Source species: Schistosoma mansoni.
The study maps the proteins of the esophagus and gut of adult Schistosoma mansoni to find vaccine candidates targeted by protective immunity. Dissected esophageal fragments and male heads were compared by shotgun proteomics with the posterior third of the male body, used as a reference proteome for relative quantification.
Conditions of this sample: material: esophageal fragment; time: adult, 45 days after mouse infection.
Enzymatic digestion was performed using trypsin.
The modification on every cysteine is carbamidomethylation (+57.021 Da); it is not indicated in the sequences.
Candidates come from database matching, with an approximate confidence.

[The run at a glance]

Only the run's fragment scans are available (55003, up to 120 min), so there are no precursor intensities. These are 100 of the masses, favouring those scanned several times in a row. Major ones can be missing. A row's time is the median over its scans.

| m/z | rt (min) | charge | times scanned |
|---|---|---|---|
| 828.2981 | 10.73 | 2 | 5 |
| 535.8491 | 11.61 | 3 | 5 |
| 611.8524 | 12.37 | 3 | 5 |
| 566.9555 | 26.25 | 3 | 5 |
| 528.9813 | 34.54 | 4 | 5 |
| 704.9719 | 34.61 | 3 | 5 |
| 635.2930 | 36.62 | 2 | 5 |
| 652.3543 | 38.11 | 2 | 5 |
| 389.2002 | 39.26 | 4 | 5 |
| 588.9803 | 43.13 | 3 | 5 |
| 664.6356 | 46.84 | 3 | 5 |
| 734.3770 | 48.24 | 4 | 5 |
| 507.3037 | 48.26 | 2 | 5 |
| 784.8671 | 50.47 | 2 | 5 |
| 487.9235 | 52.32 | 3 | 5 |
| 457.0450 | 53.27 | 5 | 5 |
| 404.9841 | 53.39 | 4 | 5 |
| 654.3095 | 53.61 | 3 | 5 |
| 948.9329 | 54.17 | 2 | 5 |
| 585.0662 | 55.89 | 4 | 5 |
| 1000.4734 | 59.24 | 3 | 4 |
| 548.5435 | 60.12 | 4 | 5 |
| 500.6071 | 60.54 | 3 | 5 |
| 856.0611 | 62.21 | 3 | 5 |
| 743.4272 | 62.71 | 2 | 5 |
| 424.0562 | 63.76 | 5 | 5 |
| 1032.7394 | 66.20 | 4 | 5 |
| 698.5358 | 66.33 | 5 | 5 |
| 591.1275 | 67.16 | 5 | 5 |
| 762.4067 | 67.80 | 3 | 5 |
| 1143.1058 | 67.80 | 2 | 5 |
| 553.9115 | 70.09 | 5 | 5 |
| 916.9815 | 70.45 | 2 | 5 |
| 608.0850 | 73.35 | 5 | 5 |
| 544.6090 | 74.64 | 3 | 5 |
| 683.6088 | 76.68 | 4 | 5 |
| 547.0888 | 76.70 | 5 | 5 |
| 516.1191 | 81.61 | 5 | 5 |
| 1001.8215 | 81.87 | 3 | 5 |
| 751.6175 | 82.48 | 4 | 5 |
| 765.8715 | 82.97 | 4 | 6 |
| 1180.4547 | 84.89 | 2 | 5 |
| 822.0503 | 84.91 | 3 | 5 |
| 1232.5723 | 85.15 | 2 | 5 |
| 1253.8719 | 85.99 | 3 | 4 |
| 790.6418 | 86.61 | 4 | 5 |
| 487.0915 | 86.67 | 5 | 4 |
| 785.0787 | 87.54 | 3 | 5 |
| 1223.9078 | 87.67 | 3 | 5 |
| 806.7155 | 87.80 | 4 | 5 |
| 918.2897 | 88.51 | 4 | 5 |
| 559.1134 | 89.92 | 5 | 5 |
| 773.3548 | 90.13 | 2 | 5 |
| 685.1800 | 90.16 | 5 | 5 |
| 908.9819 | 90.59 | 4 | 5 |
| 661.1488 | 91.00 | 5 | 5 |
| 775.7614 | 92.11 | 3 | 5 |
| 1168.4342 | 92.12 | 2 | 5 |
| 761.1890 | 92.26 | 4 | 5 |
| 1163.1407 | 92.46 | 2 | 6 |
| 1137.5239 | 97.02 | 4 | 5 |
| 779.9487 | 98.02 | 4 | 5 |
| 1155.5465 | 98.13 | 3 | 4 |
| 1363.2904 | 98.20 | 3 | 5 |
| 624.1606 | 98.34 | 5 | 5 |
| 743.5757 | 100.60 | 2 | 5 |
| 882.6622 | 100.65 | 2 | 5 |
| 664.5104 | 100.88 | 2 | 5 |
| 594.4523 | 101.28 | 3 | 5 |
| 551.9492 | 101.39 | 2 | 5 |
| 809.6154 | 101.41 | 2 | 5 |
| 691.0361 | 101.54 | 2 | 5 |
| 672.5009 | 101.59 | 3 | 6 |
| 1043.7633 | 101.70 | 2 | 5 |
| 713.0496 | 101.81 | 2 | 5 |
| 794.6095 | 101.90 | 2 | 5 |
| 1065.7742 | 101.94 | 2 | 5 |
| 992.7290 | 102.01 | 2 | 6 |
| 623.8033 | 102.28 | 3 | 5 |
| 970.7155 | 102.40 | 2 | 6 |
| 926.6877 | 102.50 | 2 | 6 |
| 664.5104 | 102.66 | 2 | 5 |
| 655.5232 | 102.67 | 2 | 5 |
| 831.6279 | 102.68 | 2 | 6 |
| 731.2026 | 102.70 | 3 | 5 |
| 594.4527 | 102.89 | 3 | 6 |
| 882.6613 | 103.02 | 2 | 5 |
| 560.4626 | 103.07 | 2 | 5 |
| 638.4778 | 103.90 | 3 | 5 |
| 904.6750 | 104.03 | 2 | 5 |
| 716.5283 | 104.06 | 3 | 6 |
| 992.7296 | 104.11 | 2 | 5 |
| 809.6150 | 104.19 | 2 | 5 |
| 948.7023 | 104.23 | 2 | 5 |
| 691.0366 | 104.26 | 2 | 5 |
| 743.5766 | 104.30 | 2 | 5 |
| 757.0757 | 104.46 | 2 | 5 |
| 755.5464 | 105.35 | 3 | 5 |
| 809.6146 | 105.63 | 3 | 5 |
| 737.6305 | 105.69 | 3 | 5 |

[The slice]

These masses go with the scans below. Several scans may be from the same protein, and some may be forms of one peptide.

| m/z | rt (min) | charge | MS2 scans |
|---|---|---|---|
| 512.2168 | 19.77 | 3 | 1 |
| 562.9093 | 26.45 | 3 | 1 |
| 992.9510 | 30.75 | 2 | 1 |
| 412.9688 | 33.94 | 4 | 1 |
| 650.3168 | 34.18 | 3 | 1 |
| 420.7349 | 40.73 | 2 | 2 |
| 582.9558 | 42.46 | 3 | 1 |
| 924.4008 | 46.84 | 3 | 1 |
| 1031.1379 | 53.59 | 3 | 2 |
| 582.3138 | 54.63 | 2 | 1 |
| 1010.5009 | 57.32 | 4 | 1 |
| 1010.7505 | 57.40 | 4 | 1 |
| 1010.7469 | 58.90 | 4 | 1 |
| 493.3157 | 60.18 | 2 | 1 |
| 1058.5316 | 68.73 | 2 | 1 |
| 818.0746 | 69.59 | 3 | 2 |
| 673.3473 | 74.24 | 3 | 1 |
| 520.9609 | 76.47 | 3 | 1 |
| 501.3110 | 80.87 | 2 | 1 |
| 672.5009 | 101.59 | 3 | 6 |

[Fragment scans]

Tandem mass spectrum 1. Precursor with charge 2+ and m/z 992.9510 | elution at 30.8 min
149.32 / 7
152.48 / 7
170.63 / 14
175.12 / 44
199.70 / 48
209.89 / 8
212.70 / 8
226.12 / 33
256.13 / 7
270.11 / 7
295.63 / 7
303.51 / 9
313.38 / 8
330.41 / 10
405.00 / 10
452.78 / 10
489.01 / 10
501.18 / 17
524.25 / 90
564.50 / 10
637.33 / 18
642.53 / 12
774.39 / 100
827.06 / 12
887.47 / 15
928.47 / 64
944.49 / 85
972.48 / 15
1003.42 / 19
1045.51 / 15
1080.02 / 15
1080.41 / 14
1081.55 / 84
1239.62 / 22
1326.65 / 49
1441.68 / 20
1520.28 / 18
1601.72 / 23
Best match: TGPQCDSSAHGIHIGYER
Assignment confidence: near certain, 99%
From: Cell polarity protein (A0A5K4ELY6)
Marked peaks:
| m/z | ion |
|---|---|
| 175.12 | y1 |
| 524.25 | y4 |
| 637.33 | y5 |
| 774.39 | y6 |
| 887.47 | y7 |
| 944.49 | y8 |
| 1081.55 | y9 |
| 1239.62 | y11 |
| 1326.65 | y12 |
| 1441.68 | y13 |
| 1601.72 | y14 |
| 256.13 | b3 |
| 1080.41 | b11-H2O |
| 226.12 | PQ internal |
| 501.18 | PQCD internal |

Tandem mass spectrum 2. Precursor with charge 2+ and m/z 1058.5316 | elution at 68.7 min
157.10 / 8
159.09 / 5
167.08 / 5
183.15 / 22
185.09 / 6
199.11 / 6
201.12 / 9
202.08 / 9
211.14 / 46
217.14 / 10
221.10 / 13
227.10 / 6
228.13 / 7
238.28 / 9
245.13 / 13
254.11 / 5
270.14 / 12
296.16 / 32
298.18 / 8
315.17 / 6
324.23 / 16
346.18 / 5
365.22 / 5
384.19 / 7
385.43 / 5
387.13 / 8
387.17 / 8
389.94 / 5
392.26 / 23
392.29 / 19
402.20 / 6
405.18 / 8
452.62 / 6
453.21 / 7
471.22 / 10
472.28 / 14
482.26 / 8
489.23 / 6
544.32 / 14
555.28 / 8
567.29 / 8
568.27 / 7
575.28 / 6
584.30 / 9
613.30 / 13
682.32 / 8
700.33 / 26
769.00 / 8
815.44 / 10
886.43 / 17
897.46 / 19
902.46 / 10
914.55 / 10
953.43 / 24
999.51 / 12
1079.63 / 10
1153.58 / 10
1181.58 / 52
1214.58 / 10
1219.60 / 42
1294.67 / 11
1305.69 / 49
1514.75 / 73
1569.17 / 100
Best match: INSSLSPPTPGYSPSSPIIMA
Assignment confidence: very likely, 85%
From: Cell polarity protein (A0A5K4ELY6)
Marked peaks:
| m/z | ion |
|---|---|
| 221.10 | y2 |
| 544.32 | y5 |
| 815.44 | y8 |
| 902.46 | y9 |
| 1219.60 | y12 |
| 1514.75 | y15 |
| 228.13 | b2 |
| 315.17 | b3 |
| 402.20 | b4 |
| 897.46 | b9 |
| 1214.58 | b12 |
| 384.19 | b4-H2O |
| 584.30 | b6-H2O |
| 296.16 | PPT internal |
| 298.18 | LSP internal |
| 324.23 | PII internal |
| 405.18 | PGYS internal |
| 482.26 | PSSPI internal |
| 613.30 | PPTPGY internal |

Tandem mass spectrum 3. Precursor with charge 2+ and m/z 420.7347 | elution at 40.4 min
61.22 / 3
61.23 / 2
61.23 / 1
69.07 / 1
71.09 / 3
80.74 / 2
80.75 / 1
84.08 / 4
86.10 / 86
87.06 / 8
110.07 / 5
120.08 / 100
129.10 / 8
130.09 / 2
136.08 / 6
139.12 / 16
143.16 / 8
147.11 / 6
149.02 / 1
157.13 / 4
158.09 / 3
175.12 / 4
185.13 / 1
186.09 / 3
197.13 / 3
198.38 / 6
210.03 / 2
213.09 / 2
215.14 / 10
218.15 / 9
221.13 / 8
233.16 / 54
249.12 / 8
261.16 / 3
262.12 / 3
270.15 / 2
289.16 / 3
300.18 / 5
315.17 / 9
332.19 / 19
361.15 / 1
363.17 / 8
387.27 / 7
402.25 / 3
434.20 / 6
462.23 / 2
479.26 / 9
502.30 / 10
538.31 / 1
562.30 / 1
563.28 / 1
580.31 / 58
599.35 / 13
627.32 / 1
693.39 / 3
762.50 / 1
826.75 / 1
Best match: FITFNAK
Assignment confidence: near certain, 99%
From: Cell polarity protein (A0A5K4ELY6)
Marked peaks:
| m/z | ion |
|---|---|
| 147.11 | y1 |
| 218.15 | y2 |
| 332.19 | y3 |
| 479.26 | y4 |
| 580.31 | y5 |
| 693.39 | y6 |
| 261.16 | b2 |
| 129.10 | y1-H2O |
| 130.09 | y1-NH3 |
| 315.17 | y3-NH3 |
| 462.23 | y4-NH3 |
| 562.30 | y5-H2O |
| 563.28 | y5-NH3 |
| 233.16 | a2 |
| 158.09 | NA-CO internal |
| 186.09 | NA internal |
| 197.13 | IT-H2O internal |
| 215.14 | IT internal |
| 221.13 | TF-CO internal |
| 249.12 | TF internal |
| 262.12 | FN internal |
| 363.17 | TFN internal |
| 434.20 | TFNA internal |
| 84.08 | imm(K-NH3) |
| 86.10 | imm(L/I) |
| 87.06 | imm(N) |
| 120.08 | imm(F) |

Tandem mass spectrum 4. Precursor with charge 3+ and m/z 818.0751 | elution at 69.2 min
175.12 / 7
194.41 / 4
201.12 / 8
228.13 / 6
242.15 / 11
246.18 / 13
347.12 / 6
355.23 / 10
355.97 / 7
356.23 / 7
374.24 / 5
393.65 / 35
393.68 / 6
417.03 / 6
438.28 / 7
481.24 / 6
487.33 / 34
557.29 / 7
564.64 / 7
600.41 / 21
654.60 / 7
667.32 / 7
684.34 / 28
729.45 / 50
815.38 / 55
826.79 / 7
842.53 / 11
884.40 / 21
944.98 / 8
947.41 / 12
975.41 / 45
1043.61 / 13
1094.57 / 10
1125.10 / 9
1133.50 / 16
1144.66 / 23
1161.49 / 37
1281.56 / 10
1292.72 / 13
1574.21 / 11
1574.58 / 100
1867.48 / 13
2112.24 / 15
Best match: IRDGNQMCWFTSNIEILQVK
Assignment confidence: near certain, 99%
From: Cell polarity protein (A0A5K4ELY6)
Marked peaks:
| m/z | ion |
|---|---|
| 246.18 | y2 |
| 374.24 | y3 |
| 487.33 | y4 |
| 600.41 | y5 |
| 729.45 | y6 |
| 842.53 | y7 |
| 1043.61 | y9 |
| 1144.66 | y10 |
| 684.34 | b6 |
| 815.38 | b7 |
| 975.41 | b8 |
| 1161.49 | b9 |
| 356.23 | y3-H2O |
| 667.32 | b6-NH3 |
| 947.41 | a8 |
| 1133.50 | a9 |
| 228.13 | NI internal |
| 242.15 | LQ internal |
| 347.12 | CW internal |
| 355.23 | ILQ internal |

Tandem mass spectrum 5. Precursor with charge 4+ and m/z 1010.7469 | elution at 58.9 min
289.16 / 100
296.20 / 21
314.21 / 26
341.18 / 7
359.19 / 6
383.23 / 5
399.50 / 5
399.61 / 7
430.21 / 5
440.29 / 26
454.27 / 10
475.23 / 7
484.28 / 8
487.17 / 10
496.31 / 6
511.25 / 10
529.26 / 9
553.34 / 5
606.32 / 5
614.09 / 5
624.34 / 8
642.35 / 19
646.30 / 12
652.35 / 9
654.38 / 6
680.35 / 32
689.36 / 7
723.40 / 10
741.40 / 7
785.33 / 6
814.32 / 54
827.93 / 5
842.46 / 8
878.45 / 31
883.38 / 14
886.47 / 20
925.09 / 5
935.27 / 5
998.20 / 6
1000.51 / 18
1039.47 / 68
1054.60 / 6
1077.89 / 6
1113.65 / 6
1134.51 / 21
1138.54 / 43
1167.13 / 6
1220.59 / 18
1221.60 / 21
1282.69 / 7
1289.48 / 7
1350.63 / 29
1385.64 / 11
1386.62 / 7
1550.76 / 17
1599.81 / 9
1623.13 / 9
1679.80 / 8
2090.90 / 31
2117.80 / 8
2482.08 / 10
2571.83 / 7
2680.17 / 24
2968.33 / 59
Best match: IVTSTGTVTIVPTPGFQIHPPRPQPECISDYCSN[Deamidated]GGR
Assignment confidence: toss-up, 60%
From: Cell polarity protein (A0A5K4ELY6), if the peptide is right
Marked peaks:
| m/z | ion |
|---|---|
| 289.16 | y3 |
| 814.32 | y7 |
| 1289.48 | y11 |
| 2090.90 | y18 |
| 1385.64 | y24++ |
| 2968.33 | y26 |
| 314.21 | b3 |
| 842.46 | b24+++ |
| 296.20 | b3-H2O |
| 383.23 | b4-H2O |
| 484.28 | b5-H2O |
| 642.35 | b7-H2O |
| 741.40 | b8-H2O |
| 1054.60 | b11-H2O |
| 359.19 | TGTV internal |
| 430.21 | PGFQ internal |
| 680.35 | PGFQIH internal |

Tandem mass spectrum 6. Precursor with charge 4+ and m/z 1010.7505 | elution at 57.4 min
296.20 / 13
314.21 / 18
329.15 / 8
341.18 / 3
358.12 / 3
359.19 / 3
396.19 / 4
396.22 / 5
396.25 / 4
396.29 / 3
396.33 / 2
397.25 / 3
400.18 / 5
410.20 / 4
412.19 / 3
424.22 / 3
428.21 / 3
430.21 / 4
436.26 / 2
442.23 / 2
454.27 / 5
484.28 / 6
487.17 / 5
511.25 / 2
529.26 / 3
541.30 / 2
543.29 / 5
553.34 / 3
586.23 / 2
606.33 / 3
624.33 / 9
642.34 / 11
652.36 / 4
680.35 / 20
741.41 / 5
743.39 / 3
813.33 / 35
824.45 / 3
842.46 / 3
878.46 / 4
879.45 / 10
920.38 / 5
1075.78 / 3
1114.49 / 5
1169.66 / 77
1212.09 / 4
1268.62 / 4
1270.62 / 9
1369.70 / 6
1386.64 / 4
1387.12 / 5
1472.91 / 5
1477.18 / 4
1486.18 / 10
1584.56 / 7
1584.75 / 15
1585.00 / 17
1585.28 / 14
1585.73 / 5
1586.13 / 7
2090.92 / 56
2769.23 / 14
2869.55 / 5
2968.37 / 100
Best match: IVTSTGTVTIVPTPGFQIHPPRPQ[Deamidated]PECISDYCSNGGR
Assignment confidence: toss-up, 40%
From: Cell polarity protein (A0A5K4ELY6), if the peptide is right
Marked peaks:
| m/z | ion |
|---|---|
| 813.33 | y7 |
| 2090.92 | y18 |
| 1114.49 | y19++ |
| 2968.37 | y26 |
| 314.21 | b3 |
| 1169.66 | b12 |
| 296.20 | b3-H2O |
| 484.28 | b5-H2O |
| 541.30 | b6-H2O |
| 642.34 | b7-H2O |
| 741.41 | b8-H2O |
| 842.46 | b9-H2O |
| 359.19 | TGTV internal |
| 430.21 | PGFQ internal |
| 543.29 | PGFQI internal |
| 680.35 | PGFQIH internal |

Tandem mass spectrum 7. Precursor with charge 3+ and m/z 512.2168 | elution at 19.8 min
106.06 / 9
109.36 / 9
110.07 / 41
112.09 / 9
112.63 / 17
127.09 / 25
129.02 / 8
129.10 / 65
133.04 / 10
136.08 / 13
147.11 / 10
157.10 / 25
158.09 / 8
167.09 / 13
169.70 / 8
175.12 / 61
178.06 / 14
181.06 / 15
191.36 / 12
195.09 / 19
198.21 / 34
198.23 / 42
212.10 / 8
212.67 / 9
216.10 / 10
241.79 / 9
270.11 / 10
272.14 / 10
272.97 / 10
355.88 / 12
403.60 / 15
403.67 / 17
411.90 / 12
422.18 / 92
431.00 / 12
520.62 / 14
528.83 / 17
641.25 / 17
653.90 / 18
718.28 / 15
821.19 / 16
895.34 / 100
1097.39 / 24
Best match: VGPDDRPTCDCSR
Assignment confidence: near certain, 99%
From: Cell polarity protein (A0A5K4ELY6)
Marked peaks:
| m/z | ion |
|---|---|
| 175.12 | y1 |
| 422.18 | y3 |
| 895.34 | y7 |
| 641.25 | y10++ |
| 718.28 | y12++ |
| 157.10 | b2 |
| 158.09 | y1-NH3 |
| 129.10 | a2 |
| 270.11 | GPD internal |
| 272.14 | DR internal |
| 112.09 | imm(R-NH3) |
| 133.04 | imm(C(cam)) |

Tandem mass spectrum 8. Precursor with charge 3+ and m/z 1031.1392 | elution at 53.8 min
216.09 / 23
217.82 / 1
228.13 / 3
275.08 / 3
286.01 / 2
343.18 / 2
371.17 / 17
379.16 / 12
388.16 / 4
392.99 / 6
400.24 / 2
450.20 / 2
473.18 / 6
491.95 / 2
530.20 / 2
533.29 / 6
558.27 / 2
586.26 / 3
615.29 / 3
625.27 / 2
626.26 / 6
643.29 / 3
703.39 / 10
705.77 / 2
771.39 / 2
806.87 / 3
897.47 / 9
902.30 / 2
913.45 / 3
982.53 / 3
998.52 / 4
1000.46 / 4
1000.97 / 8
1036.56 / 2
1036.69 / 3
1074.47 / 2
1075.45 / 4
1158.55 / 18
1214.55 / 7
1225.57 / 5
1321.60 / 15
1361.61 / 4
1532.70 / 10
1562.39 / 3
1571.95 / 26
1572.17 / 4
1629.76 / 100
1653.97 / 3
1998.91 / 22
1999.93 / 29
Best match: TNYAGPTCNIPLCPPNYCTGHGICVVR
Assignment confidence: very likely, 90%
From: Cell polarity protein (A0A5K4ELY6)
Marked peaks:
| m/z | ion |
|---|---|
| 533.29 | y4 |
| 703.39 | y6 |
| 897.47 | y8 |
| 998.52 | y9 |
| 1158.55 | y10 |
| 1321.60 | y11 |
| 1532.70 | y13 |
| 1629.76 | y14 |
| 1999.93 | y17 |
| 1000.46 | y17++ |
| 216.09 | b2 |
| 379.16 | b3 |
| 450.20 | b4 |
| 806.87 | y14-NH3++ |
| 586.26 | b6-H2O |
| 1074.47 | b10-H2O |
| 1075.45 | b10-NH3 |
| 228.13 | NI internal |
| 275.08 | CN internal |
| 371.17 | PLC internal |
| 388.16 | CNI internal |
| 473.18 | PTCN internal |

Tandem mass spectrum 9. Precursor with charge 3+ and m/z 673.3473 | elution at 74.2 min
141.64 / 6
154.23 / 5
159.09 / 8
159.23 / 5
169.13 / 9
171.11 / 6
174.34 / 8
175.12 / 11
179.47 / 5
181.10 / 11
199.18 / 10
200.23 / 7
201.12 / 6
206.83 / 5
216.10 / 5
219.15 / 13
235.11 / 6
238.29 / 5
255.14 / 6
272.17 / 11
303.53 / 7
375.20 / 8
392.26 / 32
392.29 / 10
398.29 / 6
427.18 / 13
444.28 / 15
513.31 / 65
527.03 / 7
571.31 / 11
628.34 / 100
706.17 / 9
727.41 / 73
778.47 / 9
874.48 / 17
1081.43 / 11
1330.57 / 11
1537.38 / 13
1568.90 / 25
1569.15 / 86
Best match: LIENTPVDDFFVDIQPR
Assignment confidence: very likely, 90%
From: Putative steroidogenic acute regulatory protein (A0A3Q0KMQ6)
Marked peaks:
| m/z | ion |
|---|---|
| 175.12 | y1 |
| 272.17 | y2 |
| 513.31 | y4 |
| 628.34 | y5 |
| 727.41 | y6 |
| 874.48 | y7 |
| 571.31 | b5 |
| 255.14 | y2-NH3 |
| 199.18 | a2 |
| 216.10 | NT internal |
| 427.18 | PVDD internal |

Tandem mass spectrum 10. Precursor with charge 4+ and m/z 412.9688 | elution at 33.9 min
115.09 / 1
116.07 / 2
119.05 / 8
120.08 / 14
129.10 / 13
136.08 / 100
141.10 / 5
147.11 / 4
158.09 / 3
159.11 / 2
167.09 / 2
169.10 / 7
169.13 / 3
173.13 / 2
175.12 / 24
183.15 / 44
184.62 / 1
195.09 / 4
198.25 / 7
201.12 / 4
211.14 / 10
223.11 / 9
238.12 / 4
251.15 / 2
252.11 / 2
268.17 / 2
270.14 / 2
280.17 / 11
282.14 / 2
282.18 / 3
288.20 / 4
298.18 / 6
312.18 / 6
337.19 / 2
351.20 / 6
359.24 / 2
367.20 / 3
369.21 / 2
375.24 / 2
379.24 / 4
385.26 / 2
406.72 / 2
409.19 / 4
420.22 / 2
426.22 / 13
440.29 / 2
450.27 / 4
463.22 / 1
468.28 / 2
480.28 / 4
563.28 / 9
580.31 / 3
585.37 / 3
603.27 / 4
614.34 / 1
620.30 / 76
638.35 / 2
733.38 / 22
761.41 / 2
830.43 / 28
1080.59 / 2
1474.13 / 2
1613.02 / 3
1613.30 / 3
Best match: APLSVTSYPIGHNHR
Assignment confidence: near certain, 99%
From: Cell polarity protein (A0A5K4ELY6)
Marked peaks:
| m/z | ion |
|---|---|
| 175.12 | y1 |
| 312.18 | y2 |
| 426.22 | y3 |
| 563.28 | y4 |
| 282.14 | y4++ |
| 620.30 | y5 |
| 733.38 | y6 |
| 367.20 | y6++ |
| 830.43 | y7 |
| 169.10 | b2 |
| 282.18 | b3 |
| 369.21 | b4 |
| 468.28 | b5 |
| 158.09 | y1-NH3 |
| 409.19 | y3-NH3 |
| 603.27 | y5-NH3 |
| 351.20 | b4-H2O |
| 450.27 | b5-H2O |
| 638.35 | b7-H2O |
| 141.10 | a2 |
| 440.29 | a5 |
| 167.09 | GH-CO internal |
| 173.13 | LS-CO internal |
| 183.15 | PL-CO internal |
| 195.09 | GH internal |
| 201.12 | LS internal |
| 211.14 | PL internal |
| 252.11 | HN internal |
| 268.17 | PIG internal |
| 280.17 | PLS-H2O internal |
| 298.18 | PLS internal |
| 136.08 | imm(Y) |

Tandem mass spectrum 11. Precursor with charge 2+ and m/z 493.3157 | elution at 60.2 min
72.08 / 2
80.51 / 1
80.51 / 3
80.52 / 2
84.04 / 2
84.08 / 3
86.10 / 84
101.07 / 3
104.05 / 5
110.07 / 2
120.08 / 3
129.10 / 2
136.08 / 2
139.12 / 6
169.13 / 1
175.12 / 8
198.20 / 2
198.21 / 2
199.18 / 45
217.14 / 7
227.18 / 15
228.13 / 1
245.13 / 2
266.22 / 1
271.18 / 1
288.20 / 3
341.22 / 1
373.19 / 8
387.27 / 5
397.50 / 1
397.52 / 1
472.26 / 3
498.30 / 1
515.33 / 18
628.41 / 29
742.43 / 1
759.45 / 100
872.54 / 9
Best match: LIMLQVLR
Assignment confidence: near certain, 99%
From: Cell polarity protein (A0A5K4ELY6)
Marked peaks:
| m/z | ion |
|---|---|
| 175.12 | y1 |
| 288.20 | y2 |
| 387.27 | y3 |
| 515.33 | y4 |
| 628.41 | y5 |
| 759.45 | y6 |
| 872.54 | y7 |
| 227.18 | b2 |
| 271.18 | y2-NH3 |
| 498.30 | y4-NH3 |
| 742.43 | y6-NH3 |
| 199.18 | a2 |
| 217.14 | IM-CO internal |
| 228.13 | QV internal |
| 245.13 | IM internal |
| 341.22 | LQV internal |
| 373.19 | MLQ internal |
| 472.26 | MLQV internal |
| 72.08 | imm(V) |
| 84.04 | imm(Q-NH3) |
| 86.10 | imm(L/I) |
| 101.07 | imm(Q) |
| 104.05 | imm(M) |

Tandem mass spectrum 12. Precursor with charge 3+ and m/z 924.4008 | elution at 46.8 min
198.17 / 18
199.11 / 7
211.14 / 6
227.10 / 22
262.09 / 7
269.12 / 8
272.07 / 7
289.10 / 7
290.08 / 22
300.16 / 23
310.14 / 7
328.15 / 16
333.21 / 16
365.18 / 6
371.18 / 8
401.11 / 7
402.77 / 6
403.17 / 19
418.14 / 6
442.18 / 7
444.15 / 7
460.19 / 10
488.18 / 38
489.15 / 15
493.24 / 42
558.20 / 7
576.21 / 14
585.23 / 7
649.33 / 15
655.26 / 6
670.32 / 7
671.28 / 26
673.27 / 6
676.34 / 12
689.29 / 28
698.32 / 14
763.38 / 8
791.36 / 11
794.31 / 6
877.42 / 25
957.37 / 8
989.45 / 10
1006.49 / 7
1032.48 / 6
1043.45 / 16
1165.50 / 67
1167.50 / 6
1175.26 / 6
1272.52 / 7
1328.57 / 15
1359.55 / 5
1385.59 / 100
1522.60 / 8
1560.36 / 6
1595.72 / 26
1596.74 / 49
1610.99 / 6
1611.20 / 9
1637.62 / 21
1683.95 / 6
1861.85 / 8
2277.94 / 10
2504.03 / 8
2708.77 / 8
Best match: GTQCEIPETCPIGYCQNNGVCSVK
Assignment confidence: very likely, 90%
From: Cell polarity protein (A0A5K4ELY6)
Marked peaks:
| m/z | ion |
|---|---|
| 333.21 | y3 |
| 493.24 | y4 |
| 649.33 | y6 |
| 763.38 | y7 |
| 877.42 | y8 |
| 1165.50 | y10 |
| 1328.57 | y11 |
| 1385.59 | y12 |
| 1595.72 | y14 |
| 576.21 | b5 |
| 689.29 | b6 |
| 269.12 | b3-H2O |
| 558.20 | b5-H2O |
| 671.28 | b6-H2O |
| 199.11 | PE-CO internal |
| 211.14 | IP internal |
| 227.10 | PE internal |
| 262.09 | TC internal |
| 272.07 | CE-H2O internal |
| 289.10 | QC internal |
| 290.08 | CE internal |
| 310.14 | PET-H2O internal |
| 328.15 | PET internal |
| 371.18 | CPI internal |
| 403.17 | CEI internal |
| 418.14 | QCE internal |
| 488.18 | PETC internal |
| 585.23 | PETCP internal |
| 698.32 | PETCPI internal |
| 1596.74 | y14 13C |

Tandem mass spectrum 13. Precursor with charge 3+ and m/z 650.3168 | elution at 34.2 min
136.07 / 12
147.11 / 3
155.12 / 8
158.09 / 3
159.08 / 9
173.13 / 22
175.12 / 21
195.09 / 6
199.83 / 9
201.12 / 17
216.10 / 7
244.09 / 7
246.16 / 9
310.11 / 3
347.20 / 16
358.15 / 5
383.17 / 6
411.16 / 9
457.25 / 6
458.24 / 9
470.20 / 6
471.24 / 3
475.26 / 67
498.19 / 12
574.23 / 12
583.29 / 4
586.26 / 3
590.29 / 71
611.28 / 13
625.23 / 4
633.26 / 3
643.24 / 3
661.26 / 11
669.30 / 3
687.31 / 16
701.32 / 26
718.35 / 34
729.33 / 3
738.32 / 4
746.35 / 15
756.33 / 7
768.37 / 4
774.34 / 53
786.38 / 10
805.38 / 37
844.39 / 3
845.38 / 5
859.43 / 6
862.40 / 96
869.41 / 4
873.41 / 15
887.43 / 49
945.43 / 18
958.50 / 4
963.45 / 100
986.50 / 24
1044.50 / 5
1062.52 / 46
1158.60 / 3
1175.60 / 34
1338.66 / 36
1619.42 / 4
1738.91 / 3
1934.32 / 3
Best match: LSTDGHYLVTGSQDQTAR
Assignment confidence: near certain, 99%
From: Cell polarity protein (A0A5K4ELY6)
Marked peaks:
| m/z | ion |
|---|---|
| 175.12 | y1 |
| 246.16 | y2 |
| 347.20 | y3 |
| 475.26 | y4 |
| 590.29 | y5 |
| 718.35 | y6 |
| 805.38 | y7 |
| 862.40 | y8 |
| 963.45 | y9 |
| 1062.52 | y10 |
| 1175.60 | y11 |
| 1338.66 | y12 |
| 201.12 | b2 |
| 611.28 | b6 |
| 774.34 | b7 |
| 887.43 | b8 |
| 986.50 | b9 |
| 158.09 | y1-NH3 |
| 457.25 | y4-H2O |
| 458.24 | y4-NH3 |
| 701.32 | y6-NH3 |
| 844.39 | y8-H2O |
| 845.38 | y8-NH3 |
| 945.43 | y9-H2O |
| 1044.50 | y10-H2O |
| 756.33 | b7-H2O |
| 869.41 | b8-H2O |
| 729.33 | b14-NH3++ |
| 173.13 | a2 |
| 583.29 | a6 |
| 746.35 | a7 |
| 859.43 | a8 |
| 958.50 | a9 |
| 159.08 | TG internal |
| 195.09 | GH internal |
| 216.10 | SQ internal |
| 244.09 | QD internal |
| 310.11 | DGH internal |
| 358.15 | GHY internal |
| 411.16 | TDGH internal |
| 471.24 | GHYL internal |
| 136.07 | imm(Y) |

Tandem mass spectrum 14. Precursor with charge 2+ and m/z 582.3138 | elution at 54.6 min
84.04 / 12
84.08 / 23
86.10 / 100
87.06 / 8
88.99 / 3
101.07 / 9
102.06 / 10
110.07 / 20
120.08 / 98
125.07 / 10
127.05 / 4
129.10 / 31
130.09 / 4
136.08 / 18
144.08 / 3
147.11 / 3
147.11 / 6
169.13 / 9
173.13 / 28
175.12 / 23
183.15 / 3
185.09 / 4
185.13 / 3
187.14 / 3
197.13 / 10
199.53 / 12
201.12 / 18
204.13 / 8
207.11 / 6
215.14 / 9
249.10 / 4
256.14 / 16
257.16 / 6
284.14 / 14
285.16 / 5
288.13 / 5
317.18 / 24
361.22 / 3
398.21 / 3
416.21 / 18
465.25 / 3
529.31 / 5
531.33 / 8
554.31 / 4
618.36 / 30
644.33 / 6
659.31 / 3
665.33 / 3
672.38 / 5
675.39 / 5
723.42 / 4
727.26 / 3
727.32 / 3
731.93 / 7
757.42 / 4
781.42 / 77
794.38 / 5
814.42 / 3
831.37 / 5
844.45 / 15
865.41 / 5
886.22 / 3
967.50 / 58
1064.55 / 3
Best match: VPWYSGLSVR
Assignment confidence: near certain, 99%
From: Putative steroidogenic acute regulatory protein (A0A3Q0KMQ6)
Marked peaks:
| m/z | ion |
|---|---|
| 175.12 | y1 |
| 361.22 | y3 |
| 531.33 | y5 |
| 618.36 | y6 |
| 781.42 | y7 |
| 967.50 | y8 |
| 1064.55 | y9 |
| 197.13 | b2 |
| 257.16 | y2-NH3 |
| 169.13 | a2 |
| 173.13 | LS-CO internal |
| 201.12 | LS internal |
| 256.14 | PW-CO internal |
| 284.14 | PW internal |
| 86.10 | imm(L/I) |
| 136.08 | imm(Y) |
Likely also present: DGFSLDSGPLR (2+, m/z 582.29): y5 529.31, y6 644.33, y7 757.42, y8 844.45

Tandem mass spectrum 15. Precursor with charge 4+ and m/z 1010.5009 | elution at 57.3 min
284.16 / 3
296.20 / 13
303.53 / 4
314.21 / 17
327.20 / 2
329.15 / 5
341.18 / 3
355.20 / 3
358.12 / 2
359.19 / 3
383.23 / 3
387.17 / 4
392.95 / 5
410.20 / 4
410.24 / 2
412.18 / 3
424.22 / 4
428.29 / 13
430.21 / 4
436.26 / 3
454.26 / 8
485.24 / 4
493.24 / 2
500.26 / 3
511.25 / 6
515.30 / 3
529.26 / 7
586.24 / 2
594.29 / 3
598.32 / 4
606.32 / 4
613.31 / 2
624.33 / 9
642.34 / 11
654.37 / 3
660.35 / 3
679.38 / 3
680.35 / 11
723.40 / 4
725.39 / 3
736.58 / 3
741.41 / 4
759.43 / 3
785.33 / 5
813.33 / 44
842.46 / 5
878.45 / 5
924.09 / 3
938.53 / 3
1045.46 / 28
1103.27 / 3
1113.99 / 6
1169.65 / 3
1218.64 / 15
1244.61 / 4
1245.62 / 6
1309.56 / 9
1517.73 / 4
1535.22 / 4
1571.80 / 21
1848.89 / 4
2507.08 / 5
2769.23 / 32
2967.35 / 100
Best match: IVTSTGTVTIVPTPGFQIHPPRPQPECISDYCSNGGR
Assignment confidence: very likely, 90%
From: Cell polarity protein (A0A5K4ELY6)
Marked peaks:
| m/z | ion |
|---|---|
| 813.33 | y7 |
| 1045.46 | y18++ |
| 1113.99 | y19++ |
| 2769.23 | y24 |
| 2967.35 | y26 |
| 314.21 | b3 |
| 660.35 | b7 |
| 759.43 | b8 |
| 842.46 | b24+++ |
| 296.20 | b3-H2O |
| 383.23 | b4-H2O |
| 642.34 | b7-H2O |
| 741.41 | b8-H2O |
| 359.19 | TGTV internal |
| 430.21 | PGFQ internal |
| 680.35 | PGFQIH internal |

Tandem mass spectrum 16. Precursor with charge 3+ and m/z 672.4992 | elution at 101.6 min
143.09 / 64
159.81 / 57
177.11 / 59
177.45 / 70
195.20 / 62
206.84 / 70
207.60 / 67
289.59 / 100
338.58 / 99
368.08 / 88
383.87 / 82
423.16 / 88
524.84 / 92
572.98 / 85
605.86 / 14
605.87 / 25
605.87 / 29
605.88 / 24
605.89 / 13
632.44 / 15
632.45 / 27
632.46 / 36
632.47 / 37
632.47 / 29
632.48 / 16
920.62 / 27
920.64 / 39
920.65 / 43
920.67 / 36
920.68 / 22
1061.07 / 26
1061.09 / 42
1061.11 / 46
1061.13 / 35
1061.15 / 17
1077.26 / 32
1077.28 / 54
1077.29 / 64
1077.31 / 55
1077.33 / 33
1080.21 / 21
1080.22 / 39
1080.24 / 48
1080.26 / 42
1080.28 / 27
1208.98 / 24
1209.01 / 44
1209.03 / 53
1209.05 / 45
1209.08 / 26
Best match: unassigned

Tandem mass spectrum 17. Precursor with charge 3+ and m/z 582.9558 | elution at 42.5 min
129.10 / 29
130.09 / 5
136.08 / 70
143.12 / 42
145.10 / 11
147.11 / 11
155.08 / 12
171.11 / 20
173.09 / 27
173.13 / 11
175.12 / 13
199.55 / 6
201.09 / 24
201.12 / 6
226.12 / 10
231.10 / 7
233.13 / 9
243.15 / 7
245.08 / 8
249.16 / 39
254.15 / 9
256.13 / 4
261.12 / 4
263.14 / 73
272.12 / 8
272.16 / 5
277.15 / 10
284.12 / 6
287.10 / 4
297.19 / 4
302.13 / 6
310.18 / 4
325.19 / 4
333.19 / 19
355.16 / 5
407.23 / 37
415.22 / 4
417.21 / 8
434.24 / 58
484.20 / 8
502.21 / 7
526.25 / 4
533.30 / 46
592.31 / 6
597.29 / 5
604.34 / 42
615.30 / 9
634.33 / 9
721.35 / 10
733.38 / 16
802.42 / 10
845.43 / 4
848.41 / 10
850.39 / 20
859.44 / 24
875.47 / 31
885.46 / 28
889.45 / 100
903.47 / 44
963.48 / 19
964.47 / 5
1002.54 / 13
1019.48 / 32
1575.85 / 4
Best match: AEATEIIGNDEAVTGTR
Assignment confidence: near certain, 99%
From: Cell polarity protein (A0A5K4ELY6)
Marked peaks:
| m/z | ion |
|---|---|
| 175.12 | y1 |
| 333.19 | y3 |
| 434.24 | y4 |
| 533.30 | y5 |
| 604.34 | y6 |
| 733.38 | y7 |
| 848.41 | y8 |
| 1019.48 | y10 |
| 201.09 | b2 |
| 272.12 | b3 |
| 502.21 | b5 |
| 615.30 | b6 |
| 417.21 | y4-NH3 |
| 355.16 | b4-H2O |
| 484.20 | b5-H2O |
| 597.29 | b6-H2O |
| 173.09 | a2 |
| 254.15 | AVT-H2O internal |
| 272.16 | AVT internal |
| 284.12 | EAT-H2O internal |
| 287.10 | GND internal |
| 302.13 | EAT internal |
| 415.22 | ATEI internal |
Likely also present: YLSNRPATPF (2+, m/z 583.30): y2 263.14, b2 277.15, b5 634.33, b7 802.42, y8 889.45, b8 903.47, y9 1002.54

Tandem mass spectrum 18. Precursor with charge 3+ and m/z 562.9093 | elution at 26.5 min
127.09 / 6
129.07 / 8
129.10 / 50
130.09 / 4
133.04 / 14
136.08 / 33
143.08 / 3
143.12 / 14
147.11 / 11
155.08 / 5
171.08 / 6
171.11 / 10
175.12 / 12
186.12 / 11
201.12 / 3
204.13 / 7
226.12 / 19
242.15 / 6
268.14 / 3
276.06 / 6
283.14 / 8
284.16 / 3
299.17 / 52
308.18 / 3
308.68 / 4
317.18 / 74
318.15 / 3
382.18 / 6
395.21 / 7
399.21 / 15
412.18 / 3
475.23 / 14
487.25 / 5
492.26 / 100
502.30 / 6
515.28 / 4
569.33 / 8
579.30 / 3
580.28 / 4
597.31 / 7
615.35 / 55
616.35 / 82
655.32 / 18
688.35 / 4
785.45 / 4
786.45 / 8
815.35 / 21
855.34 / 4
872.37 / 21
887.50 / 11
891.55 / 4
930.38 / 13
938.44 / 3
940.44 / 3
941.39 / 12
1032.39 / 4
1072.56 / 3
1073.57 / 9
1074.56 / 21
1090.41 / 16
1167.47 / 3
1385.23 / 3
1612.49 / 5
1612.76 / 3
Best match: QRNPTCDCYPGYR
Assignment confidence: near certain, 99%
From: Cell polarity protein (A0A5K4ELY6)
Marked peaks:
| m/z | ion |
|---|---|
| 175.12 | y1 |
| 395.21 | y3 |
| 492.26 | y4 |
| 655.32 | y5 |
| 815.35 | y6 |
| 930.38 | y7 |
| 1090.41 | y8 |
| 399.21 | b3 |
| 597.31 | b5 |
| 872.37 | b7 |
| 1032.39 | b8 |
| 475.23 | y4-NH3 |
| 268.14 | b2-NH3 |
| 382.18 | b3-NH3 |
| 579.30 | b5-H2O |
| 580.28 | b5-NH3 |
| 855.34 | b7-NH3 |
| 318.15 | YPG internal |
| 133.04 | imm(C(cam)) |
| 136.08 | imm(Y) |

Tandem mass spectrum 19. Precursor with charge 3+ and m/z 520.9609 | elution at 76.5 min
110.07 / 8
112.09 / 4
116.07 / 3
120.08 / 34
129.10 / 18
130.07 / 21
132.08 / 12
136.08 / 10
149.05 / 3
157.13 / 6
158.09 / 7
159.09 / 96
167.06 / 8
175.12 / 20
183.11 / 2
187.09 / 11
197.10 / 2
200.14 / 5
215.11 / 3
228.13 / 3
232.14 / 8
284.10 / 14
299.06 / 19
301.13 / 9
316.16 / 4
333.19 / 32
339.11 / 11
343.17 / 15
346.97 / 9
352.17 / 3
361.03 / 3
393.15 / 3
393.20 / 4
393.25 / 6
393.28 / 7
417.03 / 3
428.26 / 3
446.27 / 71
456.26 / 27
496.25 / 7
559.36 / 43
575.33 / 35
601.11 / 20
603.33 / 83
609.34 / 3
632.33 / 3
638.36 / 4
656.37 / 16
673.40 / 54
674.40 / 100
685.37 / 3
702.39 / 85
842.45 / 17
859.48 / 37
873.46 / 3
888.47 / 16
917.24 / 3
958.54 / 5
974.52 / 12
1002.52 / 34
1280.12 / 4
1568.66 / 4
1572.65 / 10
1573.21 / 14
Best match: RGELFVWNLLTGR
Assignment confidence: near certain, 99%
From: Cell polarity protein (A0A5K4ELY6)
Marked peaks:
| m/z | ion |
|---|---|
| 175.12 | y1 |
| 232.14 | y2 |
| 333.19 | y3 |
| 446.27 | y4 |
| 559.36 | y5 |
| 673.40 | y6 |
| 859.48 | y7 |
| 343.17 | b3 |
| 456.26 | b4 |
| 603.33 | b5 |
| 702.39 | b6 |
| 888.47 | b7 |
| 1002.52 | b8 |
| 158.09 | y1-NH3 |
| 215.11 | y2-NH3 |
| 316.16 | y3-NH3 |
| 428.26 | y4-H2O |
| 656.37 | y6-NH3 |
| 842.45 | y7-NH3 |
| 197.10 | b2-NH3 |
| 685.37 | b6-NH3 |
| 575.33 | a5 |
| 674.40 | a6 |
| 974.52 | a8 |
| 200.14 | NL-CO internal |
| 228.13 | NL internal |
| 301.13 | WN internal |
| 112.09 | imm(R-NH3) |
| 120.08 | imm(F) |
| 159.09 | imm(W) |

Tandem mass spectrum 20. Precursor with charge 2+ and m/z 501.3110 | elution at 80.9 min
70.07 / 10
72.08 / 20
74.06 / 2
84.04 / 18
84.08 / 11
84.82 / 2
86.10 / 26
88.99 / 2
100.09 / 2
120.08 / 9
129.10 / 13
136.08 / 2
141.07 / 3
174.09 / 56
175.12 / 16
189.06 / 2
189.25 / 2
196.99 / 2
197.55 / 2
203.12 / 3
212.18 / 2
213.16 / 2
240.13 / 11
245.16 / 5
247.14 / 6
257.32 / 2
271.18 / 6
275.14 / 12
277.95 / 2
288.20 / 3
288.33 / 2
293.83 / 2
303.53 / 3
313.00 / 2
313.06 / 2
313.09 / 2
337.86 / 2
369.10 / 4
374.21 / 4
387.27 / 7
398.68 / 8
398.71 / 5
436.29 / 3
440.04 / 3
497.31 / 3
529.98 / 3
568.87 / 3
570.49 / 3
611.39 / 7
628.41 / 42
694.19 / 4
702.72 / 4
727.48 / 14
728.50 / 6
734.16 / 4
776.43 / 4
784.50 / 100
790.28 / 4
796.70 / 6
Compared with scan 11, the neutral mass is about 15.99 Da heavier. Recurring here: that scan's y1, y2, y3 and y5.
Best match: LIM[Oxidation]LQVLR
Assignment confidence: very likely, 95%
From: Cell polarity protein (A0A5K4ELY6)
Marked peaks:
| m/z | ion |
|---|---|
| 175.12 | y1 |
| 288.20 | y2 |
| 387.27 | y3 |
| 628.41 | y5 |
| 271.18 | y2-NH3 |
| 611.39 | y5-NH3 |
| 72.08 | imm(V) |
| 84.04 | imm(Q-NH3) |
| 86.10 | imm(L/I) |

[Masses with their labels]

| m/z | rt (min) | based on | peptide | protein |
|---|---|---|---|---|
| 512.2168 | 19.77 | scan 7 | VGPDDRPTCDCSR | Cell polarity protein (A0A5K4ELY6) |
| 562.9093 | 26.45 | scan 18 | QRNPTCDCYPGYR | Cell polarity protein (A0A5K4ELY6) |
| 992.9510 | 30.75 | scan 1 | TGPQCDSSAHGIHIGYER | Cell polarity protein (A0A5K4ELY6) |
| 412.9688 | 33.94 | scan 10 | APLSVTSYPIGHNHR | Cell polarity protein (A0A5K4ELY6) |
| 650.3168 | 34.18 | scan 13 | LSTDGHYLVTGSQDQTAR | Cell polarity protein (A0A5K4ELY6) |
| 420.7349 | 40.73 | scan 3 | FITFNAK | Cell polarity protein (A0A5K4ELY6) |
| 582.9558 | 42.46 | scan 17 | AEATEIIGNDEAVTGTR | Cell polarity protein (A0A5K4ELY6) |
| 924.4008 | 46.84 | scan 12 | GTQCEIPETCPIGYCQNNGVCSVK | Cell polarity protein (A0A5K4ELY6) |
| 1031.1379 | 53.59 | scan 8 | TNYAGPTCNIPLCPPNYCTGHGICVVR | Cell polarity protein (A0A5K4ELY6) |
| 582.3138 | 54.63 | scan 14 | VPWYSGLSVR | Putative steroidogenic acute regulatory protein (A0A3Q0KMQ6) |
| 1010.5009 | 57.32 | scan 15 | IVTSTGTVTIVPTPGFQIHPPRPQPECISDYCSNGGR | Cell polarity protein (A0A5K4ELY6) |
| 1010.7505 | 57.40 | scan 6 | IVTSTGTVTIVPTPGFQIHPPRPQ[Deamidated]PECISDYCSNGGR (only a guess) | Cell polarity protein (A0A5K4ELY6), if the peptide is right |
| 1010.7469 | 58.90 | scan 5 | IVTSTGTVTIVPTPGFQIHPPRPQPECISDYCSN[Deamidated]GGR (uncertain) | Cell polarity protein (A0A5K4ELY6), if the peptide is right |
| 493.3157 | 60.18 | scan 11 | LIMLQVLR | Cell polarity protein (A0A5K4ELY6) |
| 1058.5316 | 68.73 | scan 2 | INSSLSPPTPGYSPSSPIIMA | Cell polarity protein (A0A5K4ELY6) |
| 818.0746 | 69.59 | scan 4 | IRDGNQMCWFTSNIEILQVK | Cell polarity protein (A0A5K4ELY6) |
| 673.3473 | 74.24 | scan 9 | LIENTPVDDFFVDIQPR | Putative steroidogenic acute regulatory protein (A0A3Q0KMQ6) |
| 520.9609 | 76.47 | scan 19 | RGELFVWNLLTGR | Cell polarity protein (A0A5K4ELY6) |
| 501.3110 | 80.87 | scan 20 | LIM[Oxidation]LQVLR | Cell polarity protein (A0A5K4ELY6) |
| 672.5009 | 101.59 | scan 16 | probably an ethoxylated polymer, one of a series 44.026 Da apart in neutral mass | - |

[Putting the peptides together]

- Scans 1, 2, 3, 4, 7, 8, 10, 11, 12, 13, 15, 17, 18, 19 and 20: 14 peptides of Cell polarity protein (A0A5K4ELY6). These scans cover residues 1445-1497, 1573-1596, 1649-1666, 1814-1850, 2247-2261, 2492-2528, 2559-2576, 2622-2641, 2661-2668 and 2684-2704 of its 2704 residues. Scans 5 and 6 may belong here too.
- Scans 9 and 14: 2 peptides of Putative steroidogenic acute regulatory protein (A0A3Q0KMQ6). These scans cover residues 210-219 and 462-478 of its 534 residues.